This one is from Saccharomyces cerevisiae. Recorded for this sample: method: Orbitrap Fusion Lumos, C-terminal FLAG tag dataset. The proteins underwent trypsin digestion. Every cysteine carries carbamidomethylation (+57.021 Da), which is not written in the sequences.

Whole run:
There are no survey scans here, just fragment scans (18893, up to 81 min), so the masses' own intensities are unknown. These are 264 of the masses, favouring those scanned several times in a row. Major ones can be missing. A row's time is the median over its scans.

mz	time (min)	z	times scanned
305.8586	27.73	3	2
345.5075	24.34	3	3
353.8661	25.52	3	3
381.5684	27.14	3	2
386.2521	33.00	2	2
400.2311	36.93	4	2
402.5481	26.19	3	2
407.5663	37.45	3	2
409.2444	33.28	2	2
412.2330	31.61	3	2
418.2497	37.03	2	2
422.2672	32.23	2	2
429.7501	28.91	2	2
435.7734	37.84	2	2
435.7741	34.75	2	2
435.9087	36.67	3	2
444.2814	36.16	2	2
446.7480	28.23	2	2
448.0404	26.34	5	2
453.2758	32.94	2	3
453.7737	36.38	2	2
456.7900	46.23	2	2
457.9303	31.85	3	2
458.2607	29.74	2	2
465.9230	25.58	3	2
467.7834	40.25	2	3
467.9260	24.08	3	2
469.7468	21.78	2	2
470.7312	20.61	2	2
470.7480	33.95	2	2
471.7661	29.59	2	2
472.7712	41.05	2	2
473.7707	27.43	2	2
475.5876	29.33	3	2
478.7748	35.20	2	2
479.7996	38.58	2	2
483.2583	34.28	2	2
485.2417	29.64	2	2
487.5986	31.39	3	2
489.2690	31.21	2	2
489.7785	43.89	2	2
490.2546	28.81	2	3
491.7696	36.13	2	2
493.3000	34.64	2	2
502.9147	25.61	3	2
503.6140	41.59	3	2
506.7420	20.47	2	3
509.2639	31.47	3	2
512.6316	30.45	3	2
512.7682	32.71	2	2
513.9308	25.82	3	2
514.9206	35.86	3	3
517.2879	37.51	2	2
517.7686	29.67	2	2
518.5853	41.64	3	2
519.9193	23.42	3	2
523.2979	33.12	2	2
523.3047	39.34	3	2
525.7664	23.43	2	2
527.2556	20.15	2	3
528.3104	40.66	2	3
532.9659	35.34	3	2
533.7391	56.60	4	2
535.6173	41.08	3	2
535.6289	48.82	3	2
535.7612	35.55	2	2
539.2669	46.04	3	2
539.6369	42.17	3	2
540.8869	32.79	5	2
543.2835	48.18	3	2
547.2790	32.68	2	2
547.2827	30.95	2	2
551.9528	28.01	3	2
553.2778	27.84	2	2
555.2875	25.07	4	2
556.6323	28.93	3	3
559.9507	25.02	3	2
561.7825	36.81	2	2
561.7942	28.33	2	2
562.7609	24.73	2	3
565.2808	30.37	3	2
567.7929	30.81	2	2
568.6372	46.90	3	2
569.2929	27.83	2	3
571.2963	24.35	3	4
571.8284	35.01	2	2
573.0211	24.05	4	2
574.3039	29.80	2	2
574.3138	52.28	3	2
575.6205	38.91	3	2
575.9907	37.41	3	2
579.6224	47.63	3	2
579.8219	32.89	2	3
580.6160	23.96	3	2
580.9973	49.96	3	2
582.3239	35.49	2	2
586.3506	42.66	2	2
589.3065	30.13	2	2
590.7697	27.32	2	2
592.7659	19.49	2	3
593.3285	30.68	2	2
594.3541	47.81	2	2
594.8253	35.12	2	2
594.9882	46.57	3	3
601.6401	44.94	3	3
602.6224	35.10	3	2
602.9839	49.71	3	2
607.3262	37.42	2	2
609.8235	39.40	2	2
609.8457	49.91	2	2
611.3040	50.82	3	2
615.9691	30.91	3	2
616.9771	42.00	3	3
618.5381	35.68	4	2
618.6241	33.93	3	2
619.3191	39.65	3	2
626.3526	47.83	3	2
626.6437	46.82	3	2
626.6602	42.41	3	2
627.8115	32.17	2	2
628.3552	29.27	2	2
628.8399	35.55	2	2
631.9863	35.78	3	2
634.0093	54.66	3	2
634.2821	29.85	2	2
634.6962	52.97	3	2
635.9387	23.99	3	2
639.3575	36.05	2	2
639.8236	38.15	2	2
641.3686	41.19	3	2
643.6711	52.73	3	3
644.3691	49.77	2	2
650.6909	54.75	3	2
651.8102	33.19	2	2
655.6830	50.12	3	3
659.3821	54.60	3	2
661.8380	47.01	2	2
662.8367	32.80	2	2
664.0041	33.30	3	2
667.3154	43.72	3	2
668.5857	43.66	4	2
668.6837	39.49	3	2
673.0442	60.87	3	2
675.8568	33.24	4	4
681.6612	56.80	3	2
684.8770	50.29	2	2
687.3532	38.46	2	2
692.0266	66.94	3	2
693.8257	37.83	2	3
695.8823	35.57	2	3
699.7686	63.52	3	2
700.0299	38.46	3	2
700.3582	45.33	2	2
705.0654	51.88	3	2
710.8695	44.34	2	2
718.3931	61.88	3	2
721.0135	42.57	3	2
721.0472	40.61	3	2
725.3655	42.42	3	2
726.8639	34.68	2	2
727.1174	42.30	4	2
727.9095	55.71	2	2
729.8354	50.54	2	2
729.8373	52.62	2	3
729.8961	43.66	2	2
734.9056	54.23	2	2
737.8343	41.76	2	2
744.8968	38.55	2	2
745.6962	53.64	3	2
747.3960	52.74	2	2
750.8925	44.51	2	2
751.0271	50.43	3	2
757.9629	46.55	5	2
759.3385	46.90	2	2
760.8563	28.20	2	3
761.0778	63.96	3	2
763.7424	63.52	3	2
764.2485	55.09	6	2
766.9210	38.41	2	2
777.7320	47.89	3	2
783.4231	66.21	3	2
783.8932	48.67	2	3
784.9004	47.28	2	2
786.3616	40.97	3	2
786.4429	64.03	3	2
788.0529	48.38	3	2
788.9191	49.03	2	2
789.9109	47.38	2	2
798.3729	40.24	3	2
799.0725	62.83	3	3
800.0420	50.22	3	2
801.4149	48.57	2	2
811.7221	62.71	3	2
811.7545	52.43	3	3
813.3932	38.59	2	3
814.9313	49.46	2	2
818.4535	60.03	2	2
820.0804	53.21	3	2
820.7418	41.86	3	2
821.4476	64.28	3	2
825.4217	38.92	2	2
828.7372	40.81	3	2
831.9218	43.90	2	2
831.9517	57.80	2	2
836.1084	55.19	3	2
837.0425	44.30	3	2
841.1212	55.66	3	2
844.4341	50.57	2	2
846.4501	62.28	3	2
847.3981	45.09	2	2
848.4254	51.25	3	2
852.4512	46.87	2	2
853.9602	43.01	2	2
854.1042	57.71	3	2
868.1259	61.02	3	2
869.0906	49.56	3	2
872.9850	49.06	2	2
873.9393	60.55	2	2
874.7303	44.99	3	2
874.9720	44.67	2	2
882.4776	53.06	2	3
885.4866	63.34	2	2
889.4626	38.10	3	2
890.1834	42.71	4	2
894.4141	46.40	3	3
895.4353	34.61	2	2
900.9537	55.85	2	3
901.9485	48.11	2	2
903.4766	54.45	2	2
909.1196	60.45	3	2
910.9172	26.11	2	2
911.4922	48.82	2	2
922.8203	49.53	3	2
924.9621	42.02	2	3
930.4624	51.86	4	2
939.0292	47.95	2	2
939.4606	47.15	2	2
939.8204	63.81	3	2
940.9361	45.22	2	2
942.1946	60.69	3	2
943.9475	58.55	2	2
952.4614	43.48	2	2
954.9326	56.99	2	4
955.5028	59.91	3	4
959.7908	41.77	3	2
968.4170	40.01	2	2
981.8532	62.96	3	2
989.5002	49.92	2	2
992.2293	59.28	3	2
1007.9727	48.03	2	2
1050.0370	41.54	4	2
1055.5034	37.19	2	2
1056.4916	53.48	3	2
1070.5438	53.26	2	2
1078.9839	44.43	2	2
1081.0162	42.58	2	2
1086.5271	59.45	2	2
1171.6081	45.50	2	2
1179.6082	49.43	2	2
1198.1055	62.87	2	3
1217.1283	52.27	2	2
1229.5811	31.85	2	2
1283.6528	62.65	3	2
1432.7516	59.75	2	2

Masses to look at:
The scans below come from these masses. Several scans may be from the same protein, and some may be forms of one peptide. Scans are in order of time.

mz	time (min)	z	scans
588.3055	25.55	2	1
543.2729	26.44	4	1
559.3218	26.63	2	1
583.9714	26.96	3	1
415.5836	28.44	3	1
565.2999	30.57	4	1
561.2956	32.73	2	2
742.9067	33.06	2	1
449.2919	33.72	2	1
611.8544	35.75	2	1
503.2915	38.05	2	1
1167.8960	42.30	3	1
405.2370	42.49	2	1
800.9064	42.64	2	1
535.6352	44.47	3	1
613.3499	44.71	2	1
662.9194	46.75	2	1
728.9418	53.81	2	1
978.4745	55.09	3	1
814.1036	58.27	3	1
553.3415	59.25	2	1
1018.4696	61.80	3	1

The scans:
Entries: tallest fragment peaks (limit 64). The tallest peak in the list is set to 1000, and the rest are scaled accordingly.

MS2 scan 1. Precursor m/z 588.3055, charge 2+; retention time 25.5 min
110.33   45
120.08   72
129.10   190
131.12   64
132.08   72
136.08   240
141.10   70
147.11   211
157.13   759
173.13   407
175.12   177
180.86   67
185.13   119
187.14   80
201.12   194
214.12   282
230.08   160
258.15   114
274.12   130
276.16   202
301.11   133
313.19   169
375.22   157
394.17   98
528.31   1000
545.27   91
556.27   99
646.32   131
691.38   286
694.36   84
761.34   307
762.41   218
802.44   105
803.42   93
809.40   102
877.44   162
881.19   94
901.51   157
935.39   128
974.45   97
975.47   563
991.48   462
Peak identities: [(129.10, "y1-H2O"), (136.08, "immonium Y"), (147.11, "y1"), (157.13, "a2"), (185.13, "b2"), (230.08, "int(ND)"), (301.11, "int(NDA)"), (528.31, "y6"), (691.38, "y7"), (762.41, "y8"), (877.44, "y9"), (974.45, "y10-NH3"), (991.48, "y10")]
Interpretation: AINDAYPGGGIK 0.99

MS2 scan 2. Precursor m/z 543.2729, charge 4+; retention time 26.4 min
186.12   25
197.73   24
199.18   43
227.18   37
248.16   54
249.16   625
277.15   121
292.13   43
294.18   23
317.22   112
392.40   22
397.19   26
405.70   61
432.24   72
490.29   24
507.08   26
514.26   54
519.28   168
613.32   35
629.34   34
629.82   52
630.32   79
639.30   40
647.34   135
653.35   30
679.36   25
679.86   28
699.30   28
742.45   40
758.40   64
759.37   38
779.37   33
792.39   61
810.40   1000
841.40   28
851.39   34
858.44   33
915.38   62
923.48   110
Peak identities: [(248.16, "y2"), (490.29, "y4"), (514.26, "b4"), (613.32, "b5"), (629.82, "b11^2"), (653.35, "y5"), (679.36, "b12^2"), (679.86, "b12^2 isotope"), (759.37, "b13^2"), (779.37, "y13^2")]
Interpretation: LRDEVSGNHLHVCYIETK 0.90

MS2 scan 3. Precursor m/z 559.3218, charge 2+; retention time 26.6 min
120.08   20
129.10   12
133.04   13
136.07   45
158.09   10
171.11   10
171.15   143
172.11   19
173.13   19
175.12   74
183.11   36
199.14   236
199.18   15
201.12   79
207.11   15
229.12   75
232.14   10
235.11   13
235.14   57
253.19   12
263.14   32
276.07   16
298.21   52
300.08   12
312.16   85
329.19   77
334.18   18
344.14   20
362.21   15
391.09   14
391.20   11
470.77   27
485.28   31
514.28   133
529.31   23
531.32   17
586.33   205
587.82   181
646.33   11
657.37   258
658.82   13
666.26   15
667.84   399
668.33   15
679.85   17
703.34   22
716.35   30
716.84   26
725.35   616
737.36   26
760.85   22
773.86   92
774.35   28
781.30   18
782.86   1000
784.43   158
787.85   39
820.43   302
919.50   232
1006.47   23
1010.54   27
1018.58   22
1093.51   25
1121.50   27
Peak identities: [(136.07, "immonium Y"), (158.09, "y1-NH3"), (171.15, "a2"), (175.12, "y1"), (199.14, "b2"), (298.21, "b3"), (329.19, "y7^2"), (334.18, "int(VYA)"), (362.21, "int(VVY)"), (529.31, "y5"), (586.33, "y6"), (657.37, "y7"), (820.43, "y8"), (919.50, "y9"), (1018.58, "y10")]
Interpretation: VVVYAGGPTVR 0.99

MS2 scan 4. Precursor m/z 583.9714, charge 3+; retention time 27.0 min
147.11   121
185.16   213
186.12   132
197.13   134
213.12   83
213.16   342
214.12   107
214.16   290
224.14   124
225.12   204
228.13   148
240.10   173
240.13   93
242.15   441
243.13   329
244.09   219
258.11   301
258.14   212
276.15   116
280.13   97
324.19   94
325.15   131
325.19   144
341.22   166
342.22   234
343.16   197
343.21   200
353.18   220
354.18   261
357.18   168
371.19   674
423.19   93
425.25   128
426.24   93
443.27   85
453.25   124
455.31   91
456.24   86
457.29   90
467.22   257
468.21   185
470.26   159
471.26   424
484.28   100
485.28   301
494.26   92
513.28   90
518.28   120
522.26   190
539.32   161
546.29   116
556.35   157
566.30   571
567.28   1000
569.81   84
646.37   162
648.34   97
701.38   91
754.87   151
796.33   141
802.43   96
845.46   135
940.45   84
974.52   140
Peak identities: [(147.11, "y1"), (258.14, "y2-H2O"), (276.15, "y2"), (518.28, "y4"), (646.37, "y5"), (648.34, "b5"), (754.87, "y12^2"), (845.46, "y7"), (974.52, "y8")]
Interpretation: KINYEQEAQKLEEK 0.90

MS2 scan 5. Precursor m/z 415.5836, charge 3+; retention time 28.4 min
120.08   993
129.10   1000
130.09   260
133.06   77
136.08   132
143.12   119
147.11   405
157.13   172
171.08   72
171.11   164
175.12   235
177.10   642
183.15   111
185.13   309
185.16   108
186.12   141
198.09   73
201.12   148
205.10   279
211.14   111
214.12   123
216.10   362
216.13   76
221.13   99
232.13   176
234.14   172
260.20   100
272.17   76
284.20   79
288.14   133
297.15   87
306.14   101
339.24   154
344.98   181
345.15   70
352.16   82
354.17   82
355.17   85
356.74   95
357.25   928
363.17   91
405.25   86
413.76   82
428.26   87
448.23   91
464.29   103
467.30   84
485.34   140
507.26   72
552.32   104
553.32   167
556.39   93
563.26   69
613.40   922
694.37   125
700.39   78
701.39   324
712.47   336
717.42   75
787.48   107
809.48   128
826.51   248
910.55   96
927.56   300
Peak identities: [(120.08, "immonium F"), (129.10, "y1-H2O"), (130.09, "y1-NH3"), (143.12, "a2"), (147.11, "y1"), (171.11, "b2"), (177.10, "int(GF-CO)"), (183.15, "int(PL-CO)"), (186.12, "int(NV-CO)"), (198.09, "int(TN-H2O)"), (205.10, "int(GF)"), (211.14, "int(PL)"), (214.12, "int(NV)"), (216.10, "int(TN)"), (260.20, "y2"), (288.14, "int(GFT-H2O)"), (306.14, "int(GFT)"), (339.24, "y3-H2O"), (345.15, "int(FTN-H2O)"), (356.74, "y7^2"), (357.25, "y3"), (363.17, "int(FTN)"), (413.76, "y8^2"), (464.29, "y9^2"), (485.34, "y4"), (556.39, "y5"), (613.40, "y6"), (712.47, "y7"), (809.48, "y8-NH3"), (826.51, "y8"), (927.56, "y9")]
Interpretation: IGFTNVGAKPLK 0.99

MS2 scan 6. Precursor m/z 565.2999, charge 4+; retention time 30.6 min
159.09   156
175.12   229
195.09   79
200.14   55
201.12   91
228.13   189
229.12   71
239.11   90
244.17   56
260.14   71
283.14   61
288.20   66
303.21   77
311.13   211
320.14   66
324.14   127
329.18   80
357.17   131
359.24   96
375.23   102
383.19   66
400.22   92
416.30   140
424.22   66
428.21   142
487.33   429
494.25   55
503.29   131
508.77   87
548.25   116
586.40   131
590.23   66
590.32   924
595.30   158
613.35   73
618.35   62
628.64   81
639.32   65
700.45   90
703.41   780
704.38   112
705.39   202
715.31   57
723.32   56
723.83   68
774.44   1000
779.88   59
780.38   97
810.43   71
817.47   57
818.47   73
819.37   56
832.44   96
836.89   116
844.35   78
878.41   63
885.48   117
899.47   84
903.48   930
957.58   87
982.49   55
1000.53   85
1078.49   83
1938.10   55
Peak identities: [(159.09, "immonium W"), (200.14, "y3-NH3^2"), (244.17, "y4^2"), (303.21, "y2"), (416.30, "y3"), (487.33, "y4"), (494.25, "b4"), (586.40, "y5"), (595.30, "b5"), (618.35, "y12-NH3^2"), (700.45, "y6"), (723.32, "b14^2"), (779.88, "b15^2"), (780.38, "b15^2 isotope"), (832.44, "y16^2"), (836.89, "b16^2"), (878.41, "b8"), (957.58, "y9")]
Interpretation: GLWHTPADQTGHGSLNVALRK 0.99

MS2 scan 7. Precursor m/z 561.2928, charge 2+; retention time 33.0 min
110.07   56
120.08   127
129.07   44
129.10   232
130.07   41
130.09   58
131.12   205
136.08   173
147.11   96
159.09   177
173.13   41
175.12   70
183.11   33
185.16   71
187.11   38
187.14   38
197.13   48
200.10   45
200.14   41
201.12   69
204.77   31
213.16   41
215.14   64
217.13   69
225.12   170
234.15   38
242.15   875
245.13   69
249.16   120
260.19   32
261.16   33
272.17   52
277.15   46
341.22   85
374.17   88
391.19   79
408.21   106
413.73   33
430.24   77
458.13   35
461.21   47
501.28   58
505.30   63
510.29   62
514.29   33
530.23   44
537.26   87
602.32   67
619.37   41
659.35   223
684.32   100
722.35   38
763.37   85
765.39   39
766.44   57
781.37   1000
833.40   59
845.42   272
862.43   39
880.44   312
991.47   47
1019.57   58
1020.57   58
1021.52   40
Peak identities: [(120.08, "immonium F"), (129.10, "y1-H2O"), (130.09, "y1-NH3"), (147.11, "y1"), (197.13, "int(VP)"), (217.13, "int(PF-CO)"), (225.12, "b2-NH3"), (234.15, "y2"), (242.15, "b2"), (245.13, "int(PF)"), (341.22, "b3"), (374.17, "int(PFE)"), (391.19, "y7^2"), (408.21, "y4"), (537.26, "y5"), (684.32, "y6"), (763.37, "y7-H2O"), (781.37, "y7"), (862.43, "y8-H2O"), (880.44, "y8"), (991.47, "y9-NH3")]
Interpretation: LQVPFESSSK 0.99

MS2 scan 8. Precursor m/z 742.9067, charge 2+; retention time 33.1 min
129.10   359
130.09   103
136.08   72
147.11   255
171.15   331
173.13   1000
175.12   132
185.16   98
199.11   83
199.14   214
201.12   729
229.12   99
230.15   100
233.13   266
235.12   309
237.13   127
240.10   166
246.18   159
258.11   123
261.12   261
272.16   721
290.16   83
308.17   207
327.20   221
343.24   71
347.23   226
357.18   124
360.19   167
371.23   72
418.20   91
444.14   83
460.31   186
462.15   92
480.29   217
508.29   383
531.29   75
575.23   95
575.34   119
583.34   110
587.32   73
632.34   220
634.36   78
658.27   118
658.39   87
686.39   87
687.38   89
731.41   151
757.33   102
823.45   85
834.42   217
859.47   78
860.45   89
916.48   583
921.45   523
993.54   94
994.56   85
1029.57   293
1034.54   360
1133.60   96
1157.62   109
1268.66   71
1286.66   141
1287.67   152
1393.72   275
Peak identities: [(171.15, "a2"), (175.12, "y1"), (199.14, "b2"), (418.20, "y3"), (531.29, "y4"), (632.34, "y5"), (731.41, "y6"), (859.47, "y7"), (916.48, "y8"), (1029.57, "y9"), (1157.62, "y10"), (1268.66, "y11-H2O"), (1286.66, "y11"), (1287.67, "y11 isotope")]
Interpretation: VVEQLGQVTLNER 0.99

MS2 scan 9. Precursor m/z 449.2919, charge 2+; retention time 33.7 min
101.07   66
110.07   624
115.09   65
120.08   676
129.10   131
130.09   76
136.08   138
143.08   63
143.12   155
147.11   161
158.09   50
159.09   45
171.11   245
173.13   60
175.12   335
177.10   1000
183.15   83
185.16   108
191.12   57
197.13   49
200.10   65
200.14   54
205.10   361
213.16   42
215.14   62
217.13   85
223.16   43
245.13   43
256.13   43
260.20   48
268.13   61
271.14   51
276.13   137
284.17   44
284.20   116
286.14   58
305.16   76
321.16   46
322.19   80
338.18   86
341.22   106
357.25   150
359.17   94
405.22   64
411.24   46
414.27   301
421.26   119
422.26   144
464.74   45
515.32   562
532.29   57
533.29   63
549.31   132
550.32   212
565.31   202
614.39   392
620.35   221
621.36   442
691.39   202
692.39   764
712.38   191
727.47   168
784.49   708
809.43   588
Peak identities: [(129.10, "y1-H2O"), (130.09, "y1-NH3"), (143.12, "a2"), (147.11, "y1"), (171.11, "b2"), (256.13, "int(TGP)"), (260.20, "y2"), (284.20, "b3"), (357.25, "y3"), (414.27, "y4"), (515.32, "y5"), (614.39, "y6"), (727.47, "y7"), (784.49, "y8")]
Interpretation: LGLVTGPIK 0.99
Probably mixed in: GFAAQVFR, charge 2, m/z 448.24; its peaks: y1 175.12, b2 205.10, b3 276.13, y2 322.19, y3 421.26, y4 549.31, y5 620.35, y6 691.39

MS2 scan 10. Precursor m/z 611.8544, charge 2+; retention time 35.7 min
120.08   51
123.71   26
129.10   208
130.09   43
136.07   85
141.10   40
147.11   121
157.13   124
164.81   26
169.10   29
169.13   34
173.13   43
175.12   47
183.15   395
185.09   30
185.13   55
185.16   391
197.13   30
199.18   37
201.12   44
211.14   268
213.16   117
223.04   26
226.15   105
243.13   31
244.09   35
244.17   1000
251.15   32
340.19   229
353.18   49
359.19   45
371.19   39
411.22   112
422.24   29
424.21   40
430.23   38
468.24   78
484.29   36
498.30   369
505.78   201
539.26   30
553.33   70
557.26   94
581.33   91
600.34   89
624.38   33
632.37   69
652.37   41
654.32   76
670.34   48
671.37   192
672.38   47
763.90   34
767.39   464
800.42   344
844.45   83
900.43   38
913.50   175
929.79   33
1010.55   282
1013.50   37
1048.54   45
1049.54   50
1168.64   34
Peak identities: [(129.10, "y1-H2O"), (130.09, "y1-NH3"), (147.11, "y1"), (157.13, "int(IA-CO)"), (183.15, "int(PL-CO)"), (185.13, "int(IA)"), (185.16, "a2"), (211.14, "int(PL)"), (213.16, "b2"), (226.15, "y2-H2O"), (243.13, "int(LE)"), (244.17, "y2"), (340.19, "int(PLE)"), (359.19, "y3"), (371.19, "int(LEAG)"), (411.22, "int(PLEA)"), (430.23, "y4"), (468.24, "int(PLEAG)"), (505.78, "y10^2"), (581.33, "int(PLEAGI)"), (600.34, "y6"), (671.37, "y7"), (800.42, "y8"), (913.50, "y9"), (1010.55, "y10")]
Interpretation: LVPLEAGIADPK 0.99

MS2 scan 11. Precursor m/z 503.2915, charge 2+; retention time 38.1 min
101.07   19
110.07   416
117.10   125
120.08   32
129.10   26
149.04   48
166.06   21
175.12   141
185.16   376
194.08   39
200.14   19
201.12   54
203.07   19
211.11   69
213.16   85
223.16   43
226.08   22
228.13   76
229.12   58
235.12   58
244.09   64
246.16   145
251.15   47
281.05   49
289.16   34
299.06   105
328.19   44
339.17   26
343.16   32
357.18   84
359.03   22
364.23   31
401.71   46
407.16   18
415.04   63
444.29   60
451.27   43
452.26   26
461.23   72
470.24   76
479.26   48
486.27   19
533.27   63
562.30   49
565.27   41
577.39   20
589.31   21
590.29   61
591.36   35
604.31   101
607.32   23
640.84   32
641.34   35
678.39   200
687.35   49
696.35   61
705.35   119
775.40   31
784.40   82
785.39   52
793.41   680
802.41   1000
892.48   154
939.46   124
Peak identities: [(120.08, "immonium F"), (175.12, "y1"), (185.16, "a2"), (213.16, "b2"), (328.19, "b3"), (407.16, "int(DSFG)"), (444.29, "y4"), (562.30, "b5"), (591.36, "y5"), (678.39, "y6"), (775.40, "y7-H2O"), (793.41, "y7"), (892.48, "y8")]
Interpretation: IVDSFGVLR 0.99

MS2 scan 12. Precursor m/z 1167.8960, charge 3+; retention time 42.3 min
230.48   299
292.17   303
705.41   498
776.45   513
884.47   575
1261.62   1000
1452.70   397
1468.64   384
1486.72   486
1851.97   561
Peak identities: [(705.41, "b8"), (776.45, "b9"), (884.47, "y8"), (1261.62, "b13"), (1486.72, "y15")]
Interpretation: AVGGIVAHAPSWDPNESDLVGGTNEGSPLDNAQVK 0.60

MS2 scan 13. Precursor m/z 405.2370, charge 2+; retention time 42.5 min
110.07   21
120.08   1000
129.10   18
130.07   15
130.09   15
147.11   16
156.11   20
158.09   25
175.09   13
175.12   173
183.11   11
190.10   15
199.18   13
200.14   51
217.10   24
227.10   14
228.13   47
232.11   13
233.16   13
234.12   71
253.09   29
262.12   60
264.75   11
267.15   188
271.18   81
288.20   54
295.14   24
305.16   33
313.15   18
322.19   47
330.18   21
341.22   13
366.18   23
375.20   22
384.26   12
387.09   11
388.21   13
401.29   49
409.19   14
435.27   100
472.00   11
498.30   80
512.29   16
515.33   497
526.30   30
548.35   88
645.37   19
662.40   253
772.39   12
Peak identities: [(110.07, "immonium H"), (158.09, "y1-NH3"), (175.12, "y1"), (322.19, "b3"), (375.20, "y3"), (435.27, "b4")]
Interpretation: ALHLAER 0.80

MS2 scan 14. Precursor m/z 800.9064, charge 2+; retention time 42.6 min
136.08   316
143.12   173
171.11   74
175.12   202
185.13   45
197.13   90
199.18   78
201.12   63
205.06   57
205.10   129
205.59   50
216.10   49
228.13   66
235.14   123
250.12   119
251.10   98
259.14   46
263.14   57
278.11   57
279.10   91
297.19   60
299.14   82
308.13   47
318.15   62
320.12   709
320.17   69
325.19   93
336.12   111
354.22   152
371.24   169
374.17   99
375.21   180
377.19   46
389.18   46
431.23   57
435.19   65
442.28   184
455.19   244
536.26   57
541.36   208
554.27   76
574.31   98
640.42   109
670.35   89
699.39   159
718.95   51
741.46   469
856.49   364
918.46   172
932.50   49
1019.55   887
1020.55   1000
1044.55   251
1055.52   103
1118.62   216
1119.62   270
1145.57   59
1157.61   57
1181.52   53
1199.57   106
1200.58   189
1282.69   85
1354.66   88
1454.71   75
Peak identities: [(136.08, "immonium Y"), (143.12, "int(VA-CO)"), (171.11, "int(VA)"), (175.12, "y1"), (197.13, "int(PV)"), (201.12, "int(TV)"), (205.10, "b2"), (235.14, "int(YV-CO)"), (251.10, "int(DY-CO)"), (263.14, "int(YV)"), (279.10, "int(DY)"), (320.12, "b3"), (336.12, "int(GDY)"), (354.22, "y3-NH3"), (371.24, "y3"), (435.19, "int(GDYV)"), (442.28, "y4"), (640.42, "y6"), (741.46, "y7"), (856.49, "y8"), (1019.55, "y9"), (1020.55, "y9 isotope"), (1118.62, "y10"), (1119.62, "y10 isotope")]
Interpretation: FGDYVYDTVVAPVR 0.99

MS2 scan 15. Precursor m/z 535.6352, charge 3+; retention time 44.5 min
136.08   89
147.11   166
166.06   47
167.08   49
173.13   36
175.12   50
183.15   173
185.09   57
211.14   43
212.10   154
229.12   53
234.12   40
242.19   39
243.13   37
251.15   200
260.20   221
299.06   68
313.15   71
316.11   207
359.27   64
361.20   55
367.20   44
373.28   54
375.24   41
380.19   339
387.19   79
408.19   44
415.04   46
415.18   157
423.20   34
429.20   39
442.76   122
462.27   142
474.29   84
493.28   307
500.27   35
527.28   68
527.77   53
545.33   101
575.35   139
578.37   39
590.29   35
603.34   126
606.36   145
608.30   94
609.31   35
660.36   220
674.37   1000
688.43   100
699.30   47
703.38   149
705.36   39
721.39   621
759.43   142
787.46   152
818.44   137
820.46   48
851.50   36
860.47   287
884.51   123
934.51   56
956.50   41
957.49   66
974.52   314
Peak identities: [(147.11, "y1"), (183.15, "int(PI-CO)"), (211.14, "int(PI)"), (229.12, "int(ID)"), (242.19, "y2-H2O"), (243.13, "int(EL)"), (251.15, "b2"), (260.20, "y2"), (316.11, "int(AED)"), (359.27, "y3"), (361.20, "b6^2"), (380.19, "b3"), (415.18, "int(AEDV)"), (429.20, "int(IAED)"), (442.76, "y8^2"), (474.29, "y4"), (493.28, "b4"), (500.27, "y9^2"), (578.37, "a5"), (603.34, "y5"), (606.36, "b5"), (674.37, "y6"), (703.38, "b6-H2O"), (721.39, "b6"), (787.46, "y7"), (818.44, "b7"), (884.51, "y8")]
Interpretation: IHELIDPIAEDVLK 0.99

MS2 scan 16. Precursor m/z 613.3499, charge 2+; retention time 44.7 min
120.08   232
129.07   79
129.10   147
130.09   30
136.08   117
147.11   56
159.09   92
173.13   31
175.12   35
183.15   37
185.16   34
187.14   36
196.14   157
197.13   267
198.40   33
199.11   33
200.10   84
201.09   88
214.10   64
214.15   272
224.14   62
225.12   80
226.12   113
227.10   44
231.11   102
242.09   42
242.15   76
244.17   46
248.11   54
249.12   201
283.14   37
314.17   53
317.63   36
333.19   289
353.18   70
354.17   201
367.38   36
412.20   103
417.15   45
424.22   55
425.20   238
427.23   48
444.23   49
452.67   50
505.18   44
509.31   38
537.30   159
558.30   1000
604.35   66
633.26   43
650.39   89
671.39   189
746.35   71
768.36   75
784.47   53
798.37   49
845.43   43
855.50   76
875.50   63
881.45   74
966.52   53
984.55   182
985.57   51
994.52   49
Peak identities: [(129.10, "y1-H2O"), (130.09, "y1-NH3"), (147.11, "y1"), (159.09, "immonium W"), (201.09, "int(EA)"), (214.15, "a2"), (224.14, "b2-H2O"), (225.12, "b2-NH3"), (226.12, "int(PQ)"), (242.15, "b2"), (314.17, "int(IEA)"), (333.19, "y2"), (353.18, "b3-H2O"), (354.17, "b3-NH3"), (412.20, "int(PQW)"), (424.22, "b4-H2O"), (425.20, "b4-NH3"), (444.23, "y3-NH3"), (537.30, "b5-H2O"), (558.30, "y4"), (604.35, "p-H2O^2"), (650.39, "b6-H2O"), (671.39, "y5"), (784.47, "y6"), (855.50, "y7"), (875.50, "b8-H2O"), (984.55, "y8")]
Interpretation: QIEALIPQWK 0.99

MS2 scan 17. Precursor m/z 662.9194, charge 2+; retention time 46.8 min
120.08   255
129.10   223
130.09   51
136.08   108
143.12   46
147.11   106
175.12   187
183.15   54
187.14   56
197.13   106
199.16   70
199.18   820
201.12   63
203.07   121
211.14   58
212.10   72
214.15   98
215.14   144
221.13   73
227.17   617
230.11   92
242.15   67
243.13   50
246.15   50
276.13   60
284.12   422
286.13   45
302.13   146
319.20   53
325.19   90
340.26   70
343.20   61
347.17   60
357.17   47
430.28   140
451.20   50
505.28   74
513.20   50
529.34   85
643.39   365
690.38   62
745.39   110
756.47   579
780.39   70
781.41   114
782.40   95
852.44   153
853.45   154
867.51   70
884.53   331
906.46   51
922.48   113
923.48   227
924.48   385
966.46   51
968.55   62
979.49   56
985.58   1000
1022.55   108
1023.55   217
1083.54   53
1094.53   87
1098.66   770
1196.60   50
Peak identities: [(175.12, "y1"), (187.14, "int(IT-CO)"), (197.13, "int(IT-H2O)"), (199.18, "a2"), (212.10, "int(TQ-H2O)"), (214.15, "int(QL-CO)"), (215.14, "int(IT)"), (227.17, "b2"), (230.11, "int(TQ)"), (242.15, "int(QL)"), (246.15, "y2"), (325.19, "int(ITQ-H2O)"), (340.26, "b3"), (343.20, "int(ITQ)"), (430.28, "y4"), (529.34, "y5"), (643.39, "y6"), (756.47, "y7"), (867.51, "y8-NH3"), (884.53, "y8"), (968.55, "y9-NH3"), (985.58, "y9"), (1098.66, "y10")]
Interpretation: LIITQLNVALAR 0.99

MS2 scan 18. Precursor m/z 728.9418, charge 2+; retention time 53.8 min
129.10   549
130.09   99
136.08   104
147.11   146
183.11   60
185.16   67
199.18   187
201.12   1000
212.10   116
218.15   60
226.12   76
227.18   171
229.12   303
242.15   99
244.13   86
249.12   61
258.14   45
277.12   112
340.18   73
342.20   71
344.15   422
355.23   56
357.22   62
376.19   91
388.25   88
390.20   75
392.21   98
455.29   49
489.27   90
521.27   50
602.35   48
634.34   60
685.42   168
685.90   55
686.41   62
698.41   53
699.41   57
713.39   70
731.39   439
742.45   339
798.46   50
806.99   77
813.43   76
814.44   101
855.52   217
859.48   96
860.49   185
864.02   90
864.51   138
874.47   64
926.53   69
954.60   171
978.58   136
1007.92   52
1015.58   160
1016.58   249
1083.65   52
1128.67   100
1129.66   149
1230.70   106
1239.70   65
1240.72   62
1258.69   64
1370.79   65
Peak identities: [(129.10, "y1-H2O"), (130.09, "y1-NH3"), (147.11, "y1"), (199.18, "a2"), (227.18, "b2"), (258.14, "y2-NH3"), (342.20, "int(EVL)"), (355.23, "int(ILQ)"), (376.19, "int(FEV)"), (388.25, "y3"), (390.20, "int(LFE)"), (489.27, "int(LFEV)"), (602.35, "b5"), (685.42, "y6"), (742.45, "y7"), (855.52, "y8"), (954.60, "y9"), (1083.65, "y10"), (1230.70, "y11")]
Interpretation: ILFEVLGPSILQK 0.99
Probably mixed in: DIDIDKLIQLGVKPLESSAK, charge 3, m/z 728.08; its peaks: y2 218.15, b2 229.12, b3 344.15, y4 392.21, y6 634.34, y7 731.39, b7 813.43, y8 859.48, y10 1015.58

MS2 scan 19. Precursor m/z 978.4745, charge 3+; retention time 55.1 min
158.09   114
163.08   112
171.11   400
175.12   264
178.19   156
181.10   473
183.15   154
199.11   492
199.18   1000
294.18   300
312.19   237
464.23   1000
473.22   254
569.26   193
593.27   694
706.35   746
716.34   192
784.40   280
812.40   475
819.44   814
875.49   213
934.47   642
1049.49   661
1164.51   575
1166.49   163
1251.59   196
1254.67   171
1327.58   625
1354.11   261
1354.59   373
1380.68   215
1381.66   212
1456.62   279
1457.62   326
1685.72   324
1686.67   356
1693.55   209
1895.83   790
Peak identities: [(158.09, "y1-NH3"), (171.11, "int(PT-CO)"), (175.12, "y1"), (181.10, "int(PT-H2O)"), (199.11, "int(PT)"), (199.18, "a2"), (294.18, "int(LPT-H2O)"), (312.19, "int(LPT)"), (464.23, "y4"), (569.26, "int(PLNDE)"), (593.27, "y5"), (706.35, "y6"), (819.44, "y7"), (934.47, "y8"), (1049.49, "y9"), (1164.51, "y10"), (1327.58, "y11"), (1354.11, "y23^2"), (1456.62, "y12"), (1457.62, "y12 isotope"), (1685.72, "y14"), (1895.83, "y16")]
Interpretation: LLPTLFTDHPLNDEYDDDLLEGMTR 0.90

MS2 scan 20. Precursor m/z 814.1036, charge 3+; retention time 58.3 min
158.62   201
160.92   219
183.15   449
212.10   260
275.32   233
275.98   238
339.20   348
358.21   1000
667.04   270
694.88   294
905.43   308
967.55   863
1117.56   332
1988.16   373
Peak identities: [(212.10, "int(PN)"), (339.20, "int(PLQ)"), (358.21, "y3"), (905.43, "b7"), (967.55, "y9"), (1117.56, "b9")]
Interpretation: IFNCLEQLVLQDPLQTGLPNK 0.60

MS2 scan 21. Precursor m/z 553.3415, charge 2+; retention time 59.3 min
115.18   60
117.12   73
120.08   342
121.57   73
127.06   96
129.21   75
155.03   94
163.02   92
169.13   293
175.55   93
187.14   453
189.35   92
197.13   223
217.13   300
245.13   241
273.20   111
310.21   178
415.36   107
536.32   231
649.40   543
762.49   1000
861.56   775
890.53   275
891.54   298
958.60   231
Peak identities: [(120.08, "immonium F"), (169.13, "int(PV-CO)"), (197.13, "int(PV)"), (217.13, "a2"), (245.13, "b2"), (310.21, "int(PVL)"), (536.32, "y4"), (649.40, "y5"), (762.49, "y6"), (861.56, "y7"), (958.60, "y8")]
Interpretation: FPVLLTFLR 0.99

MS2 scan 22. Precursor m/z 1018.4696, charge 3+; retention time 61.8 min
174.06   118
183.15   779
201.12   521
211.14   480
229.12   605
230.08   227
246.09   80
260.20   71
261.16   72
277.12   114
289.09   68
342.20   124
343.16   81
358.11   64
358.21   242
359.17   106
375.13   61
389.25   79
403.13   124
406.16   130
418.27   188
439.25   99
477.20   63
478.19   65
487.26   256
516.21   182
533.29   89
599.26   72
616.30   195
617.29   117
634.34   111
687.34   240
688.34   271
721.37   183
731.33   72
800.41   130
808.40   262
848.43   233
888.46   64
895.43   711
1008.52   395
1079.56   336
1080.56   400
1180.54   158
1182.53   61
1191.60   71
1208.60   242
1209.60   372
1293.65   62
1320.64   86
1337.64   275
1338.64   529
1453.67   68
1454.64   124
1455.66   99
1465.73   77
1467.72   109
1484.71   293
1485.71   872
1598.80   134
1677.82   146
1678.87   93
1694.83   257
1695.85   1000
Peak identities: [(174.06, "b1"), (261.16, "y2"), (289.09, "b2"), (375.13, "a3"), (389.25, "y3"), (403.13, "b3"), (487.26, "y4-NH3"), (516.21, "b4"), (1180.54, "y11"), (1293.65, "y12"), (1453.67, "y13"), (1455.66, "b13-NH3"), (1694.83, "y15")]
Interpretation: [Acetyl]-MDNLQVSDIETALQCISSTASQDDKNK 0.90

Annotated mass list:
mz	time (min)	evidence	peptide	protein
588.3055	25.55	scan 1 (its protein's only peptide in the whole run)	AINDAYPGGGIK	MTC2 (rests on one peptide)
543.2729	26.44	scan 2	LRDEVSGNHLHVCYIETK	TY1B-PR2 (or a close relative)
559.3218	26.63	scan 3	VVVYAGGPTVR	MOT1
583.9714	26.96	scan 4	KINYEQEAQKLEEK	RSC8
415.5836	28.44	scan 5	IGFTNVGAKPLK	MRPL10
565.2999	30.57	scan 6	GLWHTPADQTGHGSLNVALRK	IDH1
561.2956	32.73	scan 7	LQVPFESSSK	TRS130
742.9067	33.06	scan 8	VVEQLGQVTLNER	MTR10
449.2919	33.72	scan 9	LGLVTGPIK	MRPL10
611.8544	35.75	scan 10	LVPLEAGIADPK	MOT1
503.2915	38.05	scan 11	IVDSFGVLR	MOT1
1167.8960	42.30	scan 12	AVGGIVAHAPSWDPNESDLVGGTNEGSPLDNAQVK (uncertain)	MOT1, if the peptide is right
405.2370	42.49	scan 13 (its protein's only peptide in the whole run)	ALHLAER (uncertain)	YHR045W, if the peptide is right (rests on one peptide)
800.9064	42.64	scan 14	FGDYVYDTVVAPVR	MOT1
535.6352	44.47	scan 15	IHELIDPIAEDVLK	MTR10
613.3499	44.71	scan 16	QIEALIPQWK	MTR10
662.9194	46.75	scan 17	LIITQLNVALAR	MTR10
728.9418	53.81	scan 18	ILFEVLGPSILQK	MOT1
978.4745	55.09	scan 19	LLPTLFTDHPLNDEYDDDLLEGMTR	MTR10
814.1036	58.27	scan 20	IFNCLEQLVLQDPLQTGLPNK (uncertain)	MOT1, if the peptide is right
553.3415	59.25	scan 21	FPVLLTFLR	MOT1
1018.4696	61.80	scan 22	[Acetyl]-MDNLQVSDIETALQCISSTASQDDKNK	MTR10

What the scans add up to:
- Scans 3, 10, 11, 14, 18 and 21: 6 peptides of TATA-binding protein-associated factor MOT1 (MOT1, P32333). These scans cover residues 363-376, 1044-1056, 1087-1095, 1114-1122, 1222-1233 and 1360-1370 of its 1867 residues. Scans 12 and 20 may belong here too.
- Scans 5 and 9: 2 peptides of Large ribosomal subunit protein uL15m (MRPL10, P36520). These scans cover residues 120-131 and 163-171 of its 322 residues.
- Scans 8, 15, 16, 17, 19 and 22: 6 peptides of mRNA transport regulator MTR10 (MTR10, Q99189). These scans cover residues 1-27, 102-113, 167-180, 283-307, 606-615 and 920-932 of its 972 residues.